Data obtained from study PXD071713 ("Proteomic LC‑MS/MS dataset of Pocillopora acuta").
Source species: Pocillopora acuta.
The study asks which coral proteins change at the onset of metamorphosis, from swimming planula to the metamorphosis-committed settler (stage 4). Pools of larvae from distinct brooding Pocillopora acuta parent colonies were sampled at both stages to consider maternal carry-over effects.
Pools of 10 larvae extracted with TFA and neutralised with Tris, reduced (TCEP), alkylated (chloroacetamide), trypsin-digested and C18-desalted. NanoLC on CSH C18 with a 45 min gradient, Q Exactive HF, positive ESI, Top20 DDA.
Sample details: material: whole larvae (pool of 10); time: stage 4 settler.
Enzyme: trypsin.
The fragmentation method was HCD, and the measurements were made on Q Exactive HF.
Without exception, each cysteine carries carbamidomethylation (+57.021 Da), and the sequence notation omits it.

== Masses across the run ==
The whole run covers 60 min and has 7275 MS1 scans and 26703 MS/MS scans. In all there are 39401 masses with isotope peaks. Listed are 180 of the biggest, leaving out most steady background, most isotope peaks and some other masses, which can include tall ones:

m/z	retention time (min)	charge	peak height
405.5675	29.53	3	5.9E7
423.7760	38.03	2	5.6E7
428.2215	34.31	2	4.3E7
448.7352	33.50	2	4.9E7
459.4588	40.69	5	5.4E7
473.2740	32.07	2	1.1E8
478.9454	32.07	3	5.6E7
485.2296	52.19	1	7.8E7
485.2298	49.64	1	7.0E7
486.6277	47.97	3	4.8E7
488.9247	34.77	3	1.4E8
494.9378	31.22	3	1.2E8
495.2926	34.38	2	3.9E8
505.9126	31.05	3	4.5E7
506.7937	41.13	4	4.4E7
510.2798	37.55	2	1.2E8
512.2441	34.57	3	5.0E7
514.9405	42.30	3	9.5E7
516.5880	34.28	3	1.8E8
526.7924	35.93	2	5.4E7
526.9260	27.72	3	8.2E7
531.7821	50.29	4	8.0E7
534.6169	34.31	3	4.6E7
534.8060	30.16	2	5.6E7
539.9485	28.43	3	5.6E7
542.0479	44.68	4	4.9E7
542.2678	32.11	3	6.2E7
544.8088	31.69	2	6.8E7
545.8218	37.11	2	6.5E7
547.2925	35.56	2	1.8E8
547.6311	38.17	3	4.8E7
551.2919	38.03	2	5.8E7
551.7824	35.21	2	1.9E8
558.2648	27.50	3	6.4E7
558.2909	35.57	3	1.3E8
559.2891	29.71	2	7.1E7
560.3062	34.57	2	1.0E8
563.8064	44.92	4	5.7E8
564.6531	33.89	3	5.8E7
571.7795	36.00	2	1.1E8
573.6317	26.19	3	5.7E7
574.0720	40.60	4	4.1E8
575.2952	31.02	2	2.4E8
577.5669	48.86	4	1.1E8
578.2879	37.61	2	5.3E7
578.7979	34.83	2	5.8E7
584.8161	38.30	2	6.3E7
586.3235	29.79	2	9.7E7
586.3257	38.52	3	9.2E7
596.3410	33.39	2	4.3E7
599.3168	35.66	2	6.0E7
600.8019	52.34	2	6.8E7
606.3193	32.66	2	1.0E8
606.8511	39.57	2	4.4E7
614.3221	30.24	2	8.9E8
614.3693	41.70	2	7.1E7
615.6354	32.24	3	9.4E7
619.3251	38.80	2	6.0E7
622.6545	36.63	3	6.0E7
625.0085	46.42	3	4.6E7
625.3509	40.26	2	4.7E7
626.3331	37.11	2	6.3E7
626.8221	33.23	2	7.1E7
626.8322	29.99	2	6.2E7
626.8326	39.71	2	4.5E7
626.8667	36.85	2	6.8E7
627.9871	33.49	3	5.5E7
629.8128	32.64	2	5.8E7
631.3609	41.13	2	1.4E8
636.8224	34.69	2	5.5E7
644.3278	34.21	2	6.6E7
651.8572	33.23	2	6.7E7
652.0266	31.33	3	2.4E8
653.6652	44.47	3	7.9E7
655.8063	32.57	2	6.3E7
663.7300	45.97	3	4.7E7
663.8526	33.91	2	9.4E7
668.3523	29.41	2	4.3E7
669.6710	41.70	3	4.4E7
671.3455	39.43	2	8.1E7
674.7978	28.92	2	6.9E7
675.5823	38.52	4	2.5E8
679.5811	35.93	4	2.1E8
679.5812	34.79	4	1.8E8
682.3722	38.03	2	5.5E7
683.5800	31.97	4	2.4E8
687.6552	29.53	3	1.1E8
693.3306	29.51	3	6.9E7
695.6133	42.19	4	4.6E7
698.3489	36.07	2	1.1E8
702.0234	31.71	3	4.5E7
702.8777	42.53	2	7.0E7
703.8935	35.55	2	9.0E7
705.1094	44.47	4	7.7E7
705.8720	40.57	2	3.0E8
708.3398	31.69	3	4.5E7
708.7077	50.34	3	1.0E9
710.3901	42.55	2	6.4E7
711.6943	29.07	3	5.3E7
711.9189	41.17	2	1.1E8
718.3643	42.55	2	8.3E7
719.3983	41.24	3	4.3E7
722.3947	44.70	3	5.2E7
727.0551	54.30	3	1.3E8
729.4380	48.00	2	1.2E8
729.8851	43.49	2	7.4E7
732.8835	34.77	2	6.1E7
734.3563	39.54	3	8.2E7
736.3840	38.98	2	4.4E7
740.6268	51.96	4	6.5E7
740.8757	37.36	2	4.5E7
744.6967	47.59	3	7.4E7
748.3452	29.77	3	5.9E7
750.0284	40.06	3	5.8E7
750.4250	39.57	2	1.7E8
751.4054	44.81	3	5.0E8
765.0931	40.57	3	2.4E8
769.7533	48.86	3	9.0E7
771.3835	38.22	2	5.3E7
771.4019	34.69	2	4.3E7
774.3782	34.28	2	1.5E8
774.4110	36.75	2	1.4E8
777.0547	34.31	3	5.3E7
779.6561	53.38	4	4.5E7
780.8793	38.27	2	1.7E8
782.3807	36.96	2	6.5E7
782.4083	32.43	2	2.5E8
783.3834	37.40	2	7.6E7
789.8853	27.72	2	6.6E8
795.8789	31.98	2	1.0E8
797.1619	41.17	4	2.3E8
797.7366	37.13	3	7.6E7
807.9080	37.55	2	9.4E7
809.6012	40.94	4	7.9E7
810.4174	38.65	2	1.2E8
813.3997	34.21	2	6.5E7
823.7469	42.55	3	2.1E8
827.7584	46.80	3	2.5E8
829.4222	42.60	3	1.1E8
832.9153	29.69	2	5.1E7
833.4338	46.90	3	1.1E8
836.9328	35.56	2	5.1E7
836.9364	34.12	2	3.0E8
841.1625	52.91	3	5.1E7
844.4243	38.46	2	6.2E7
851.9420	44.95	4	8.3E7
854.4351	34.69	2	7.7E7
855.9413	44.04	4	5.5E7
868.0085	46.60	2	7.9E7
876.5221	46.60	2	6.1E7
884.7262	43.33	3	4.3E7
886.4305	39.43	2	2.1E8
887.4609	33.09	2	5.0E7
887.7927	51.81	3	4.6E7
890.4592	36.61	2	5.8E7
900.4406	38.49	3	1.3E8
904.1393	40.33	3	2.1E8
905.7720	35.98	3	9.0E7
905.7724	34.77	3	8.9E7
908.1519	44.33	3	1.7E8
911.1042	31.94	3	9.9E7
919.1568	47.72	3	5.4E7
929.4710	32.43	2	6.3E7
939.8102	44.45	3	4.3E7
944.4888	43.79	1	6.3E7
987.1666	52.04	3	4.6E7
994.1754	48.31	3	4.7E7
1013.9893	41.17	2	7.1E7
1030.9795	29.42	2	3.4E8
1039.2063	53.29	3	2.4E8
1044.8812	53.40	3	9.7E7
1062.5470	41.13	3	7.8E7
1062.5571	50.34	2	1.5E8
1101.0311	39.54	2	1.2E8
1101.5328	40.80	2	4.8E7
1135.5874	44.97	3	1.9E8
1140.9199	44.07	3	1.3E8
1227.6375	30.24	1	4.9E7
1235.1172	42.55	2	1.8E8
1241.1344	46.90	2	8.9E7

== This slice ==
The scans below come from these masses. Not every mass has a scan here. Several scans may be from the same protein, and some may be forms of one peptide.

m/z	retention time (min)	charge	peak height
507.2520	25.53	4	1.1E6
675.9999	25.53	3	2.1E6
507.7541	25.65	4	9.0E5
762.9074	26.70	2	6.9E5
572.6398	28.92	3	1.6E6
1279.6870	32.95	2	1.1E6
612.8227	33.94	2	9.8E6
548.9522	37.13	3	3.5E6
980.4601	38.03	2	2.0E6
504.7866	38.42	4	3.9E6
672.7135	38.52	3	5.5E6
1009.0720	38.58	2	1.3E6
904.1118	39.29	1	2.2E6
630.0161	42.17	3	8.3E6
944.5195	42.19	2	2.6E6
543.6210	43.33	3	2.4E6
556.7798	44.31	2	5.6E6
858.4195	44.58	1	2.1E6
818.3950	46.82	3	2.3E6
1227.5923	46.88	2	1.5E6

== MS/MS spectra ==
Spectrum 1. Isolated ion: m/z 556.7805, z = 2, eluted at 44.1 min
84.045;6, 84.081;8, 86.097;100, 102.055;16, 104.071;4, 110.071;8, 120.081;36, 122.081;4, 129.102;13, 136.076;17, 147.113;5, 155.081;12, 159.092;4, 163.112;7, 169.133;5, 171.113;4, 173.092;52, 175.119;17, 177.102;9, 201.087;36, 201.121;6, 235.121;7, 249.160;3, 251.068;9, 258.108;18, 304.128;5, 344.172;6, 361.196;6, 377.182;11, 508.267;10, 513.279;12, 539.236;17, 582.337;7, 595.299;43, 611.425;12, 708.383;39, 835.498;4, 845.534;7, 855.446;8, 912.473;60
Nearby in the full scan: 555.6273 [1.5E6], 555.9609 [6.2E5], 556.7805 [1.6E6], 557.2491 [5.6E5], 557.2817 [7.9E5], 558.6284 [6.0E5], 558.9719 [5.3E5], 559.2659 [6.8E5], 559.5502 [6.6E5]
Fragment annotation: 175.119: y1; 361.196: y2; 508.267: y3; 595.299: y4; 708.383: y5; 855.446: y6; 912.473: y7; 201.087: b2; 258.108: b3; 344.172: y2-NH3; 173.092: a2; 84.045: immonium E-H2O; 86.097: immonium L/I; 102.055: immonium E; 120.081: immonium F; 159.092: immonium W
Candidates, best first: {"AEGFLSFWR": 0.99}

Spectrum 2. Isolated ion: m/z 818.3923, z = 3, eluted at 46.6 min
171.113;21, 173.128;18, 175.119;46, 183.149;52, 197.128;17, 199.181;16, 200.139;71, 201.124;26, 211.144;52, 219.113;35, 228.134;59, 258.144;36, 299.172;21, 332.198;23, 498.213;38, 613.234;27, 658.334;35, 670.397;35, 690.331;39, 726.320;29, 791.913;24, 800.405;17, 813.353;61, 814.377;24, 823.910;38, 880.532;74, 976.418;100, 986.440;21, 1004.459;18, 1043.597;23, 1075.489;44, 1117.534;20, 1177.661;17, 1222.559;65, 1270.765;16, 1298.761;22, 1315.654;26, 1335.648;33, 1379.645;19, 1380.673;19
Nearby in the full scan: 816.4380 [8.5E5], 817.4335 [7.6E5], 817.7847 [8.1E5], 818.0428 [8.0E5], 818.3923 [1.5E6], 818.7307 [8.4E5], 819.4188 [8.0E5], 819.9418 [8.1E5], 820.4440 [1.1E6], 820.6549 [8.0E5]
Fragment annotation: 175.119: y1; 498.213: y3; 613.234: y4; 726.320: y5; 813.353: y6; 976.418: y7; 1075.489: y8; 1222.559: y9; 1335.648: y10; 228.134: b2; 299.172: b3; 1117.534: b13; 986.440: b12-H2O; 200.139: a2; 173.128: SL-CO internal; 201.124: SL internal
Candidates, best first: {"NIASGGAAGAM(ox)SLLFVYSLDYCR with an M+1 precursor": 0.99}

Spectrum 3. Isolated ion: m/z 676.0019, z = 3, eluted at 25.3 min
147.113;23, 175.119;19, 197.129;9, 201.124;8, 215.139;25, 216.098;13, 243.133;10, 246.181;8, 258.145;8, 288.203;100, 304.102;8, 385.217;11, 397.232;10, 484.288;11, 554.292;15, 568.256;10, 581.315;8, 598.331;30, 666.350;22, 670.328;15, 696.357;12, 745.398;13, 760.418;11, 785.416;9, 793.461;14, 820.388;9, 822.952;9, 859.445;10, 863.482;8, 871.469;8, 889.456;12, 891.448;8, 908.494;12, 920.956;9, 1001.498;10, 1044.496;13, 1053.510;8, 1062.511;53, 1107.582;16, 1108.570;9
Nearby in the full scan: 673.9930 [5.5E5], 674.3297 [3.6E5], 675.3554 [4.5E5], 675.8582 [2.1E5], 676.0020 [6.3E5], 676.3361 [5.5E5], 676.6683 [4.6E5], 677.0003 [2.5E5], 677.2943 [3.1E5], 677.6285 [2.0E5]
Fragment annotation: 147.113: y1; 568.256: y4; 696.357: y5; 1053.510: y8; 385.217: b3; 484.288: b4; 598.331: b5; 745.398: b6; 859.445: b7; 258.145: y2-H2O; 670.328: prec-NH3+++
Candidates, best first: {"RVEVNFNNDEIKEYEK": 0.99}

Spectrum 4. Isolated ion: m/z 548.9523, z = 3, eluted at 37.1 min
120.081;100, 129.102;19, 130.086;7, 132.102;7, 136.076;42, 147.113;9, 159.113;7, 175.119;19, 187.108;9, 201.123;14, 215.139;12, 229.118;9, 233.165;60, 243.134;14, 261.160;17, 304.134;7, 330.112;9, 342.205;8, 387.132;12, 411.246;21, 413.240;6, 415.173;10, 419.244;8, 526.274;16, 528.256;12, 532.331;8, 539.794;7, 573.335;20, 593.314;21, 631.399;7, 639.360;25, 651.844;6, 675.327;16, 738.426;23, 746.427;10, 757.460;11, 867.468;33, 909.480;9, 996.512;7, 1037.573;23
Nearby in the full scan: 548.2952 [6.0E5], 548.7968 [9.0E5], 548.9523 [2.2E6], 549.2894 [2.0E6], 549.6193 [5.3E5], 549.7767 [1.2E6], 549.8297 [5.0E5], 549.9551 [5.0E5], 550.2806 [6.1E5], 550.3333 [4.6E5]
Fragment annotation: 175.119: y1; 411.246: y3; 526.274: y4; 639.360: y5; 738.426: y6; 867.468: y7; 1037.573: y9; 261.160: b2; 233.165: a2; 201.123: EV-CO internal; 215.139: LE-CO internal; 229.118: EV internal; 243.134: LE internal; 342.205: LEV internal; 120.081: immonium F
Candidates, best first: {"FLEAM(ox)GLEVLDHVR": 0.99}

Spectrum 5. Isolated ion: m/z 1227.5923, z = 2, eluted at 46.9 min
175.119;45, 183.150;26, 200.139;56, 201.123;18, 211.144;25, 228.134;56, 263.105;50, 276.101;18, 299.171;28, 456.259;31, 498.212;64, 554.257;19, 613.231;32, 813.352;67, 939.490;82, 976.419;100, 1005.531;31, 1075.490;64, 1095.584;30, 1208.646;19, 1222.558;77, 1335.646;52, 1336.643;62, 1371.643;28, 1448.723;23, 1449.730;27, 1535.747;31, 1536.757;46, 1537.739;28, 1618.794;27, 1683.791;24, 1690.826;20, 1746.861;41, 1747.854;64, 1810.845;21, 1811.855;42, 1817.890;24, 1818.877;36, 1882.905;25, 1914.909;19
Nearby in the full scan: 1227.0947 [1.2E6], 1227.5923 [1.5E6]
Fragment annotation: 175.119: y1; 498.212: y3; 613.231: y4; 813.352: y6; 976.419: y7; 1075.490: y8; 1222.558: y9; 1335.646: y10; 1448.723: y11; 1535.747: y12; 1810.845: y15; 228.134: b2; 299.171: b3; 1618.794: y13-CH4SO; 1746.861: y15-CH4SO; 1817.890: y16-CH4SO; 554.257: b7-NH3; 200.139: a2; 201.123: SL internal; 276.101: GAM(ox) internal; 1336.643: y10 M+1; 1449.730: y11 M+1; 1536.757: y12 M+1; 1747.854: y15-CH4SO M+1; 1811.855: y15 M+1
Candidates, best first: {"NIASGGAAGAM(ox)SLLFVYSLDYCR with an M+2 precursor": 0.99}

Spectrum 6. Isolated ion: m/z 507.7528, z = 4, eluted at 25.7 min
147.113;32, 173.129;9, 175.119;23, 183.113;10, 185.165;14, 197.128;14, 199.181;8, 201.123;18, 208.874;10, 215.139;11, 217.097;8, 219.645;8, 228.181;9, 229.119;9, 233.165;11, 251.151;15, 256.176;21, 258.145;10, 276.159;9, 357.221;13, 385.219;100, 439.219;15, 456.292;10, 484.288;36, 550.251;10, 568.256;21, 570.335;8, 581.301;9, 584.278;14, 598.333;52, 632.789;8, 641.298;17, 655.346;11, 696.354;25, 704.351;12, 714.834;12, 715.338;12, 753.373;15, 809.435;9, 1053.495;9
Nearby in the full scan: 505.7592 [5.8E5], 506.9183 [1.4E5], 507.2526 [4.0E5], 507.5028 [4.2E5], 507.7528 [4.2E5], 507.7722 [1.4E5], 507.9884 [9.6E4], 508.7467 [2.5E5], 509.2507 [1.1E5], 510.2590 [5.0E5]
Fragment annotation: 147.113: y1; 276.159: y2; 439.219: y3; 568.256: y4; 696.354: y5; 809.435: y6; 1053.495: y8; 584.278: y9++; 641.298: y10++; 714.834: y11++; 256.176: b2; 385.219: b3; 484.288: b4; 598.333: b5; 258.145: y2-H2O; 550.251: y4-H2O; 632.789: y10-NH3++; 581.301: b5-NH3; 228.181: a2; 357.221: a3; 456.292: a4; 570.335: a5; 201.123: VE-CO internal; 229.119: VE internal; 715.338: y11++ M+1
Candidates, best first: {"RVEVNFNNDEIKEYEK with an M+2 precursor": 0.99}

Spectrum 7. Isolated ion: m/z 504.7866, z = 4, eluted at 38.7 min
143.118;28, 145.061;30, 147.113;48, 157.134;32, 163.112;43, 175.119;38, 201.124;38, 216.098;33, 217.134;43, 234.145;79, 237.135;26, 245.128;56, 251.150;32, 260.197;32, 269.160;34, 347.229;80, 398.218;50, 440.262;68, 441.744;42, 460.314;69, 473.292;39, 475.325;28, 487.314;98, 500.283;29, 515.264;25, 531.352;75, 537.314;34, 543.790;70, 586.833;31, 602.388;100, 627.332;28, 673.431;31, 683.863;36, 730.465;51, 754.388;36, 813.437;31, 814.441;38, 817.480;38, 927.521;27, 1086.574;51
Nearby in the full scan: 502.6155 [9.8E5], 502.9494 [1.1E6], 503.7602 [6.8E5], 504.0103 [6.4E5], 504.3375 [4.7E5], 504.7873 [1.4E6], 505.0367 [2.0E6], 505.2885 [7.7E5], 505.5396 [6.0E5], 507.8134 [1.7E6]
Fragment annotation: 147.113: y1; 234.145: y2; 347.229: y3; 460.314: y4; 531.352: y5; 602.388: y6; 673.431: y7; 817.480: y9; 441.744: b7++; 1086.574: b9; 543.790: b9++; 500.283: prec-H2O++++; 216.098: SGA internal; 398.218: LHF internal
Candidates, best first: {"KLHFIENFGLSGAAAIISK": 0.99}

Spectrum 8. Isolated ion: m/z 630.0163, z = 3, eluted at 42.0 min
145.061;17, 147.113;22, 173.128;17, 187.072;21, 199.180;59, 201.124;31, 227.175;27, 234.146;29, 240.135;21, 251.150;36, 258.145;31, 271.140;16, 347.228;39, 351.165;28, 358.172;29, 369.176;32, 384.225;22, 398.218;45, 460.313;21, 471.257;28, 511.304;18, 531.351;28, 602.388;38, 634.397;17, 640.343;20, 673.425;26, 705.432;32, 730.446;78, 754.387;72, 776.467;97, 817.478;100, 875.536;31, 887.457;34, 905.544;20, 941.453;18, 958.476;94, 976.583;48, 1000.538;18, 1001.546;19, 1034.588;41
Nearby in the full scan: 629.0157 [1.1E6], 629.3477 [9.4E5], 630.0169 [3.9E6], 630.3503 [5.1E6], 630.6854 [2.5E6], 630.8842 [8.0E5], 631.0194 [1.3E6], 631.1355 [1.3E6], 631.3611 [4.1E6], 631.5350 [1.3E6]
Compared with scan 7, this peptide measures about 128.09 Da lighter. Shared peaks include scan 7's y1, y2, y3, y4, y5, y6, y7 and y9. Shifted by that mass: that scan's b9 to 958.476 (b8 here).
Fragment annotation: 147.113: y1; 234.146: y2; 347.228: y3; 460.313: y4; 531.351: y5; 602.388: y6; 673.425: y7; 730.446: y8; 817.478: y9; 251.150: b2; 398.218: b3; 511.304: b4; 640.343: b5; 754.387: b6; 958.476: b8; 941.453: b8-NH3; 145.061: SG internal; 173.128: LS-CO internal; 199.180: II-CO internal; 201.124: LS internal; 227.175: II internal; 240.135: GLS-H2O internal; 258.145: GLS internal; 271.140: GAAA internal
Candidates, best first: {"LHFIENFGLSGAAAIISK": 0.99}

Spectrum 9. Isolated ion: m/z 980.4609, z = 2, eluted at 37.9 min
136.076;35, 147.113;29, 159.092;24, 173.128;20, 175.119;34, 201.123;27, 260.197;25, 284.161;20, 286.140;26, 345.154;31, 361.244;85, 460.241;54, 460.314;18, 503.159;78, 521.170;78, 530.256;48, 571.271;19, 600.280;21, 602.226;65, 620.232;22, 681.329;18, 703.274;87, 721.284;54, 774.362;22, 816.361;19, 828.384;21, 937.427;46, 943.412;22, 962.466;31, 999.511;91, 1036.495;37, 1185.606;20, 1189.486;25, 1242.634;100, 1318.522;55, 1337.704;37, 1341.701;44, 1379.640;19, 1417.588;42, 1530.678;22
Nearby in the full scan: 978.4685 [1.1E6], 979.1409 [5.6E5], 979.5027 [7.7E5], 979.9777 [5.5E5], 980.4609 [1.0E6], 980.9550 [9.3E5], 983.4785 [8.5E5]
Fragment annotation: 175.119: y1; 828.384: y8; 943.412: y9; 1189.486: y11; 1318.522: y12; 1417.588: y13; 1530.678: y14
Candidates, best first: {"GLSTALVEMDDFSSGTSSR": 0.90}
Likely also present: VGEFFDEVVYADQPESK (2+, m/z 979.95): 147.113: y1; 286.140: b3; 460.241: y4; 774.362: y7; 937.427: y8; 1036.495: y9; 1379.640: y12

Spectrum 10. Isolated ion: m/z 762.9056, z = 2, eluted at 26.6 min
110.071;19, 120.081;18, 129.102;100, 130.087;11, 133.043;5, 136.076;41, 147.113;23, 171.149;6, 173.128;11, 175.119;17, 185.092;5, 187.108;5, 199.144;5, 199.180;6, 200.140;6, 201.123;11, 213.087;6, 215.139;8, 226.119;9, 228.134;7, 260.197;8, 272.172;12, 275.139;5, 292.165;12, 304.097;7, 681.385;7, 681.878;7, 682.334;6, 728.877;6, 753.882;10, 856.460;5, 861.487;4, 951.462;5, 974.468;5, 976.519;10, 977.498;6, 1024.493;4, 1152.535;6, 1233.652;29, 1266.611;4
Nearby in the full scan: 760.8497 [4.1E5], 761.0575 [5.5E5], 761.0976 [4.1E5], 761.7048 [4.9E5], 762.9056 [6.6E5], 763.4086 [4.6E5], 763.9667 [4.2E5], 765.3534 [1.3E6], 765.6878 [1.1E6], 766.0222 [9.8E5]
Fragment annotation: 147.113: y1; 260.197: y2; 861.487: y7; 976.519: y8; 1233.652: y11; 292.165: b2; 1152.535: b10; 129.102: y1-H2O; 130.087: y1-NH3; 275.139: b2-NH3; 133.043: immonium C(cam); 136.076: immonium Y
Candidates, best first: {"YKGSIDCTVQIIK": 0.99}

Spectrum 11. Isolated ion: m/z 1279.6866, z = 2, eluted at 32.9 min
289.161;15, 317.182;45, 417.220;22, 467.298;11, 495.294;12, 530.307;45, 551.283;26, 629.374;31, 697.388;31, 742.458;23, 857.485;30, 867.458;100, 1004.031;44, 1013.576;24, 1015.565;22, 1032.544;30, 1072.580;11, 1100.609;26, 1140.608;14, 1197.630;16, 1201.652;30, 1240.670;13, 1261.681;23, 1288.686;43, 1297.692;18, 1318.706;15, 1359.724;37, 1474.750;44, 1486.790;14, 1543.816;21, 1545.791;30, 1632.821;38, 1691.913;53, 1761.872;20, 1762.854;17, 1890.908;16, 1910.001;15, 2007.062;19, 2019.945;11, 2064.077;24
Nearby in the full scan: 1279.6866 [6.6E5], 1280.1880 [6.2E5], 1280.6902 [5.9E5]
Fragment annotation: 317.182: y3; 697.388: y7; 867.458: y9; 1261.681: y13; 1318.706: y14; 1486.790: y16; 1543.816: y17; 1910.001: y21; 1015.565: b12; 1072.580: b13; 1240.670: b15; 1297.692: b16; 1691.913: b20; 551.283: P(ox)GPP(ox)GI internal
Candidates, best first: {"GPAGPVGLP(ox)GPVGPAGPP(ox)ALP(ox)GPP(ox)GIP(ox)GK": 0.35}

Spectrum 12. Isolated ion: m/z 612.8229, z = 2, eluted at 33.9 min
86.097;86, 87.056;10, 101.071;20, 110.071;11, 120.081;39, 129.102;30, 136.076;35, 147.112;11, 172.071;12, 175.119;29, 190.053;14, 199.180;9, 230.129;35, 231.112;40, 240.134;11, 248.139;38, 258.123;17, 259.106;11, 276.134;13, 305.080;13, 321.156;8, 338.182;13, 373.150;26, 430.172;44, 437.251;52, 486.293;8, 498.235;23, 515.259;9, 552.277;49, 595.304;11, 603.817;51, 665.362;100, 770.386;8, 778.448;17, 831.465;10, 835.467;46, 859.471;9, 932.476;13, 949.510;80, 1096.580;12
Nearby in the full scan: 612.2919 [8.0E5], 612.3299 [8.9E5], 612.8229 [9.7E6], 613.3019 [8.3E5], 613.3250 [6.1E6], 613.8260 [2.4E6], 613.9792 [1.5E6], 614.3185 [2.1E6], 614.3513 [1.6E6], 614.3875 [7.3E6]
Fragment annotation: 175.119: y1; 338.182: y2; 437.251: y3; 552.277: y4; 665.362: y5; 778.448: y6; 835.467: y7; 949.510: y8; 1096.580: y9; 276.134: b2; 321.156: y2-NH3; 932.476: y8-NH3; 258.123: b2-H2O; 259.106: b2-NH3; 373.150: b3-NH3; 430.172: b4-NH3; 770.386: b7-H2O; 101.071: a1; 248.139: a2; 603.817: prec-H2O++; 172.071: NG internal; 86.097: immonium L/I; 87.056: immonium N; 120.081: immonium F; 136.076: immonium Y
Candidates, best first: {"QFNGIIDVYR": 0.99}

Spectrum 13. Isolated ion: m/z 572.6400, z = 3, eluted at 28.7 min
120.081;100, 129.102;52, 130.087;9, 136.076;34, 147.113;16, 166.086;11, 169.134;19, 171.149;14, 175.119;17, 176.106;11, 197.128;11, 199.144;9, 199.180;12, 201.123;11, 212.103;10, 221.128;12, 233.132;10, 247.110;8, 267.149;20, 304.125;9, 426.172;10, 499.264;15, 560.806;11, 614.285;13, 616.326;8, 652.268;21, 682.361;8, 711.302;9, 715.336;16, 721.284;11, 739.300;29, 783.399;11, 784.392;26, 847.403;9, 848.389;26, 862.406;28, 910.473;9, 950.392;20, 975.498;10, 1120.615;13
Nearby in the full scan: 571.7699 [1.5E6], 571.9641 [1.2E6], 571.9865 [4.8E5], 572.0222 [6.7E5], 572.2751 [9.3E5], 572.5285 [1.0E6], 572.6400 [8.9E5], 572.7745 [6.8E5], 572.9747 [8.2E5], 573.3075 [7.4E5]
Fragment annotation: 175.119: y1; 682.361: y5; 910.473: y7; 1120.615: y9; 560.806: y9++; 197.128: b2; 616.326: y10-NH3++; 169.134: a2
Candidates, best first: {"VPVGDQPLDIEHQIR": 0.90}

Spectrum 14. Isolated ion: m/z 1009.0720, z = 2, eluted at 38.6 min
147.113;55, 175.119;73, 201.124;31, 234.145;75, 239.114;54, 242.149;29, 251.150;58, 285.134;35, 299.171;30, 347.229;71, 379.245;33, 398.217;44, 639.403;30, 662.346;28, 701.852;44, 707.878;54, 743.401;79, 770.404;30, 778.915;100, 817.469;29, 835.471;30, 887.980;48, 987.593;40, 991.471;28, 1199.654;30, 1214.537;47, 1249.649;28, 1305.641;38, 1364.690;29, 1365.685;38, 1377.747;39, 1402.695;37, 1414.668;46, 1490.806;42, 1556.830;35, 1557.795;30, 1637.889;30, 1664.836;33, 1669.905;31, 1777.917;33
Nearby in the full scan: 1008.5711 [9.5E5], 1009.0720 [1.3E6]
Fragment annotation: 147.113: y1; 234.145: y2; 347.229: y3; 817.469: y9; 987.593: y11; 1377.747: y14; 1490.806: y15; 1637.889: y16; 887.980: y17++; 379.245: b3; 639.403: b5; 1199.654: b10; 707.878: b13++; 743.401: b14++; 1556.830: b15; 778.915: b15++; 1669.905: b16; 835.471: b16++; 770.404: b15-NH3++; 201.124: LS internal; 251.150: LH internal; 285.134: HF internal; 398.217: LHF internal
Candidates, best first: {"KLHFIENFGLSGAAAIISK with an M+1 precursor": 0.99}

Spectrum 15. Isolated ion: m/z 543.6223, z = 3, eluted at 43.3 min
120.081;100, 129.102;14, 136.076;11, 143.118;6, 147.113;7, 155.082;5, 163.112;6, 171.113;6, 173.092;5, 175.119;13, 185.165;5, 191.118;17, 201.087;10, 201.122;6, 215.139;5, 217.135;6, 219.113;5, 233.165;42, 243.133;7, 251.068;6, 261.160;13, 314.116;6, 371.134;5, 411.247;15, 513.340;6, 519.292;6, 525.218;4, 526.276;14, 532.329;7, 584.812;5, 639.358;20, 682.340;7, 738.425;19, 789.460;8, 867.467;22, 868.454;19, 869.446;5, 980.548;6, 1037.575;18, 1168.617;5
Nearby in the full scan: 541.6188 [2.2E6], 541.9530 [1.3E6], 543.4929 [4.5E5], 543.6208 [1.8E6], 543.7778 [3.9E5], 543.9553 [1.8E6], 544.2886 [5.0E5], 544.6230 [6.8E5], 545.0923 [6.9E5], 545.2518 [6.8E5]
Relative to scan 4, the neutral mass is about 15.99 Da lighter. Shared peaks include that scan's b2, y1, y3, y4, y5, y6, y7 and y9.
Fragment annotation: 175.119: y1; 411.247: y3; 526.276: y4; 639.358: y5; 738.425: y6; 867.467: y7; 980.548: y8; 1037.575: y9; 519.292: y9++; 1168.617: y10; 584.812: y10++; 261.160: b2; 233.165: a2; 143.118: GL-CO internal; 171.113: GL internal; 173.092: EA-CO internal; 201.087: EA internal; 215.139: LE-CO internal; 243.133: LE internal; 120.081: immonium F
Candidates, best first: {"FLEAMGLEVLDHVR": 0.99}

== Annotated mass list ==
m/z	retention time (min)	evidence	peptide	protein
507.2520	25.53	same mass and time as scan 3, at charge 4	RVEVNFNNDEIKEYEK	Glycerol-3-phosphate dehydrogenase (A0A3M6UK65)
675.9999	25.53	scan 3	RVEVNFNNDEIKEYEK	Glycerol-3-phosphate dehydrogenase (A0A3M6UK65)
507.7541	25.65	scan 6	RVEVNFNNDEIKEYEK with an M+2 precursor	Glycerol-3-phosphate dehydrogenase (A0A3M6UK65)
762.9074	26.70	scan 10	YKGSIDCTVQIIK	ADP/ATP translocase (A0A3M6UU20)
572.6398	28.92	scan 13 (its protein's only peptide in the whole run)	VPVGDQPLDIEHQIR	Uncharacterized protein (A0A3M6V420) (rests on one peptide)
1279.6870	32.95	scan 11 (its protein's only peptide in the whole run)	GPAGPVGLP(ox)GPVGPAGPP(ox)ALP(ox)GPP(ox)GIP(ox)GK (only a guess)	Uncharacterized protein (A0AAU9XP74), if the peptide is right (rests on one peptide)
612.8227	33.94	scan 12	QFNGIIDVYR	ADP/ATP translocase (A0A3M6UU20)
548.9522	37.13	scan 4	FLEAM(ox)GLEVLDHVR	Glycerol-3-phosphate dehydrogenase (A0A3M6UK65)
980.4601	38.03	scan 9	GLSTALVEMDDFSSGTSSR	Glycerol-3-phosphate dehydrogenase (A0A3M6UK65)
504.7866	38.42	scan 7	KLHFIENFGLSGAAAIISK	ADP/ATP translocase (A0A3M6UU20)
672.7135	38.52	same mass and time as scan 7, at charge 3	KLHFIENFGLSGAAAIISK	ADP/ATP translocase (A0A3M6UU20)
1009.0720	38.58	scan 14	KLHFIENFGLSGAAAIISK with an M+1 precursor	ADP/ATP translocase (A0A3M6UU20)
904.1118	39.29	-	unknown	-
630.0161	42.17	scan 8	LHFIENFGLSGAAAIISK	ADP/ATP translocase (A0A3M6UU20)
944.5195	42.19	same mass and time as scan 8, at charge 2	LHFIENFGLSGAAAIISK	ADP/ATP translocase (A0A3M6UU20)
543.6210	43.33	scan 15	FLEAMGLEVLDHVR	Glycerol-3-phosphate dehydrogenase (A0A3M6UK65)
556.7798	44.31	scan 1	AEGFLSFWR	ADP/ATP translocase (A0A3M6UU20)
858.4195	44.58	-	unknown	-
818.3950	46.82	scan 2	NIASGGAAGAM(ox)SLLFVYSLDYCR with an M+1 precursor	ADP/ATP translocase (A0A3M6UU20)
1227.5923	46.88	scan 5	NIASGGAAGAM(ox)SLLFVYSLDYCR with an M+2 precursor	ADP/ATP translocase (A0A3M6UU20)

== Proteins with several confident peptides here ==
- Scans 1, 2, 5, 7, 8, 10, 12 and 14: 6 peptides of ADP/ATP translocase (pdam_00008238, A0A3M6UU20, Pocillopora damicornis). These scans cover residues 10-28, 70-78, 120-142, 159-168 and 253-265 of its 308 residues.
- Scans 3, 4, 6, 9 and 15: 3 peptides of Glycerol-3-phosphate dehydrogenase (pdam_00013696, A0A3M6UK65, Pocillopora damicornis). These scans cover residues 88-106 and 604-633 of its 728 residues.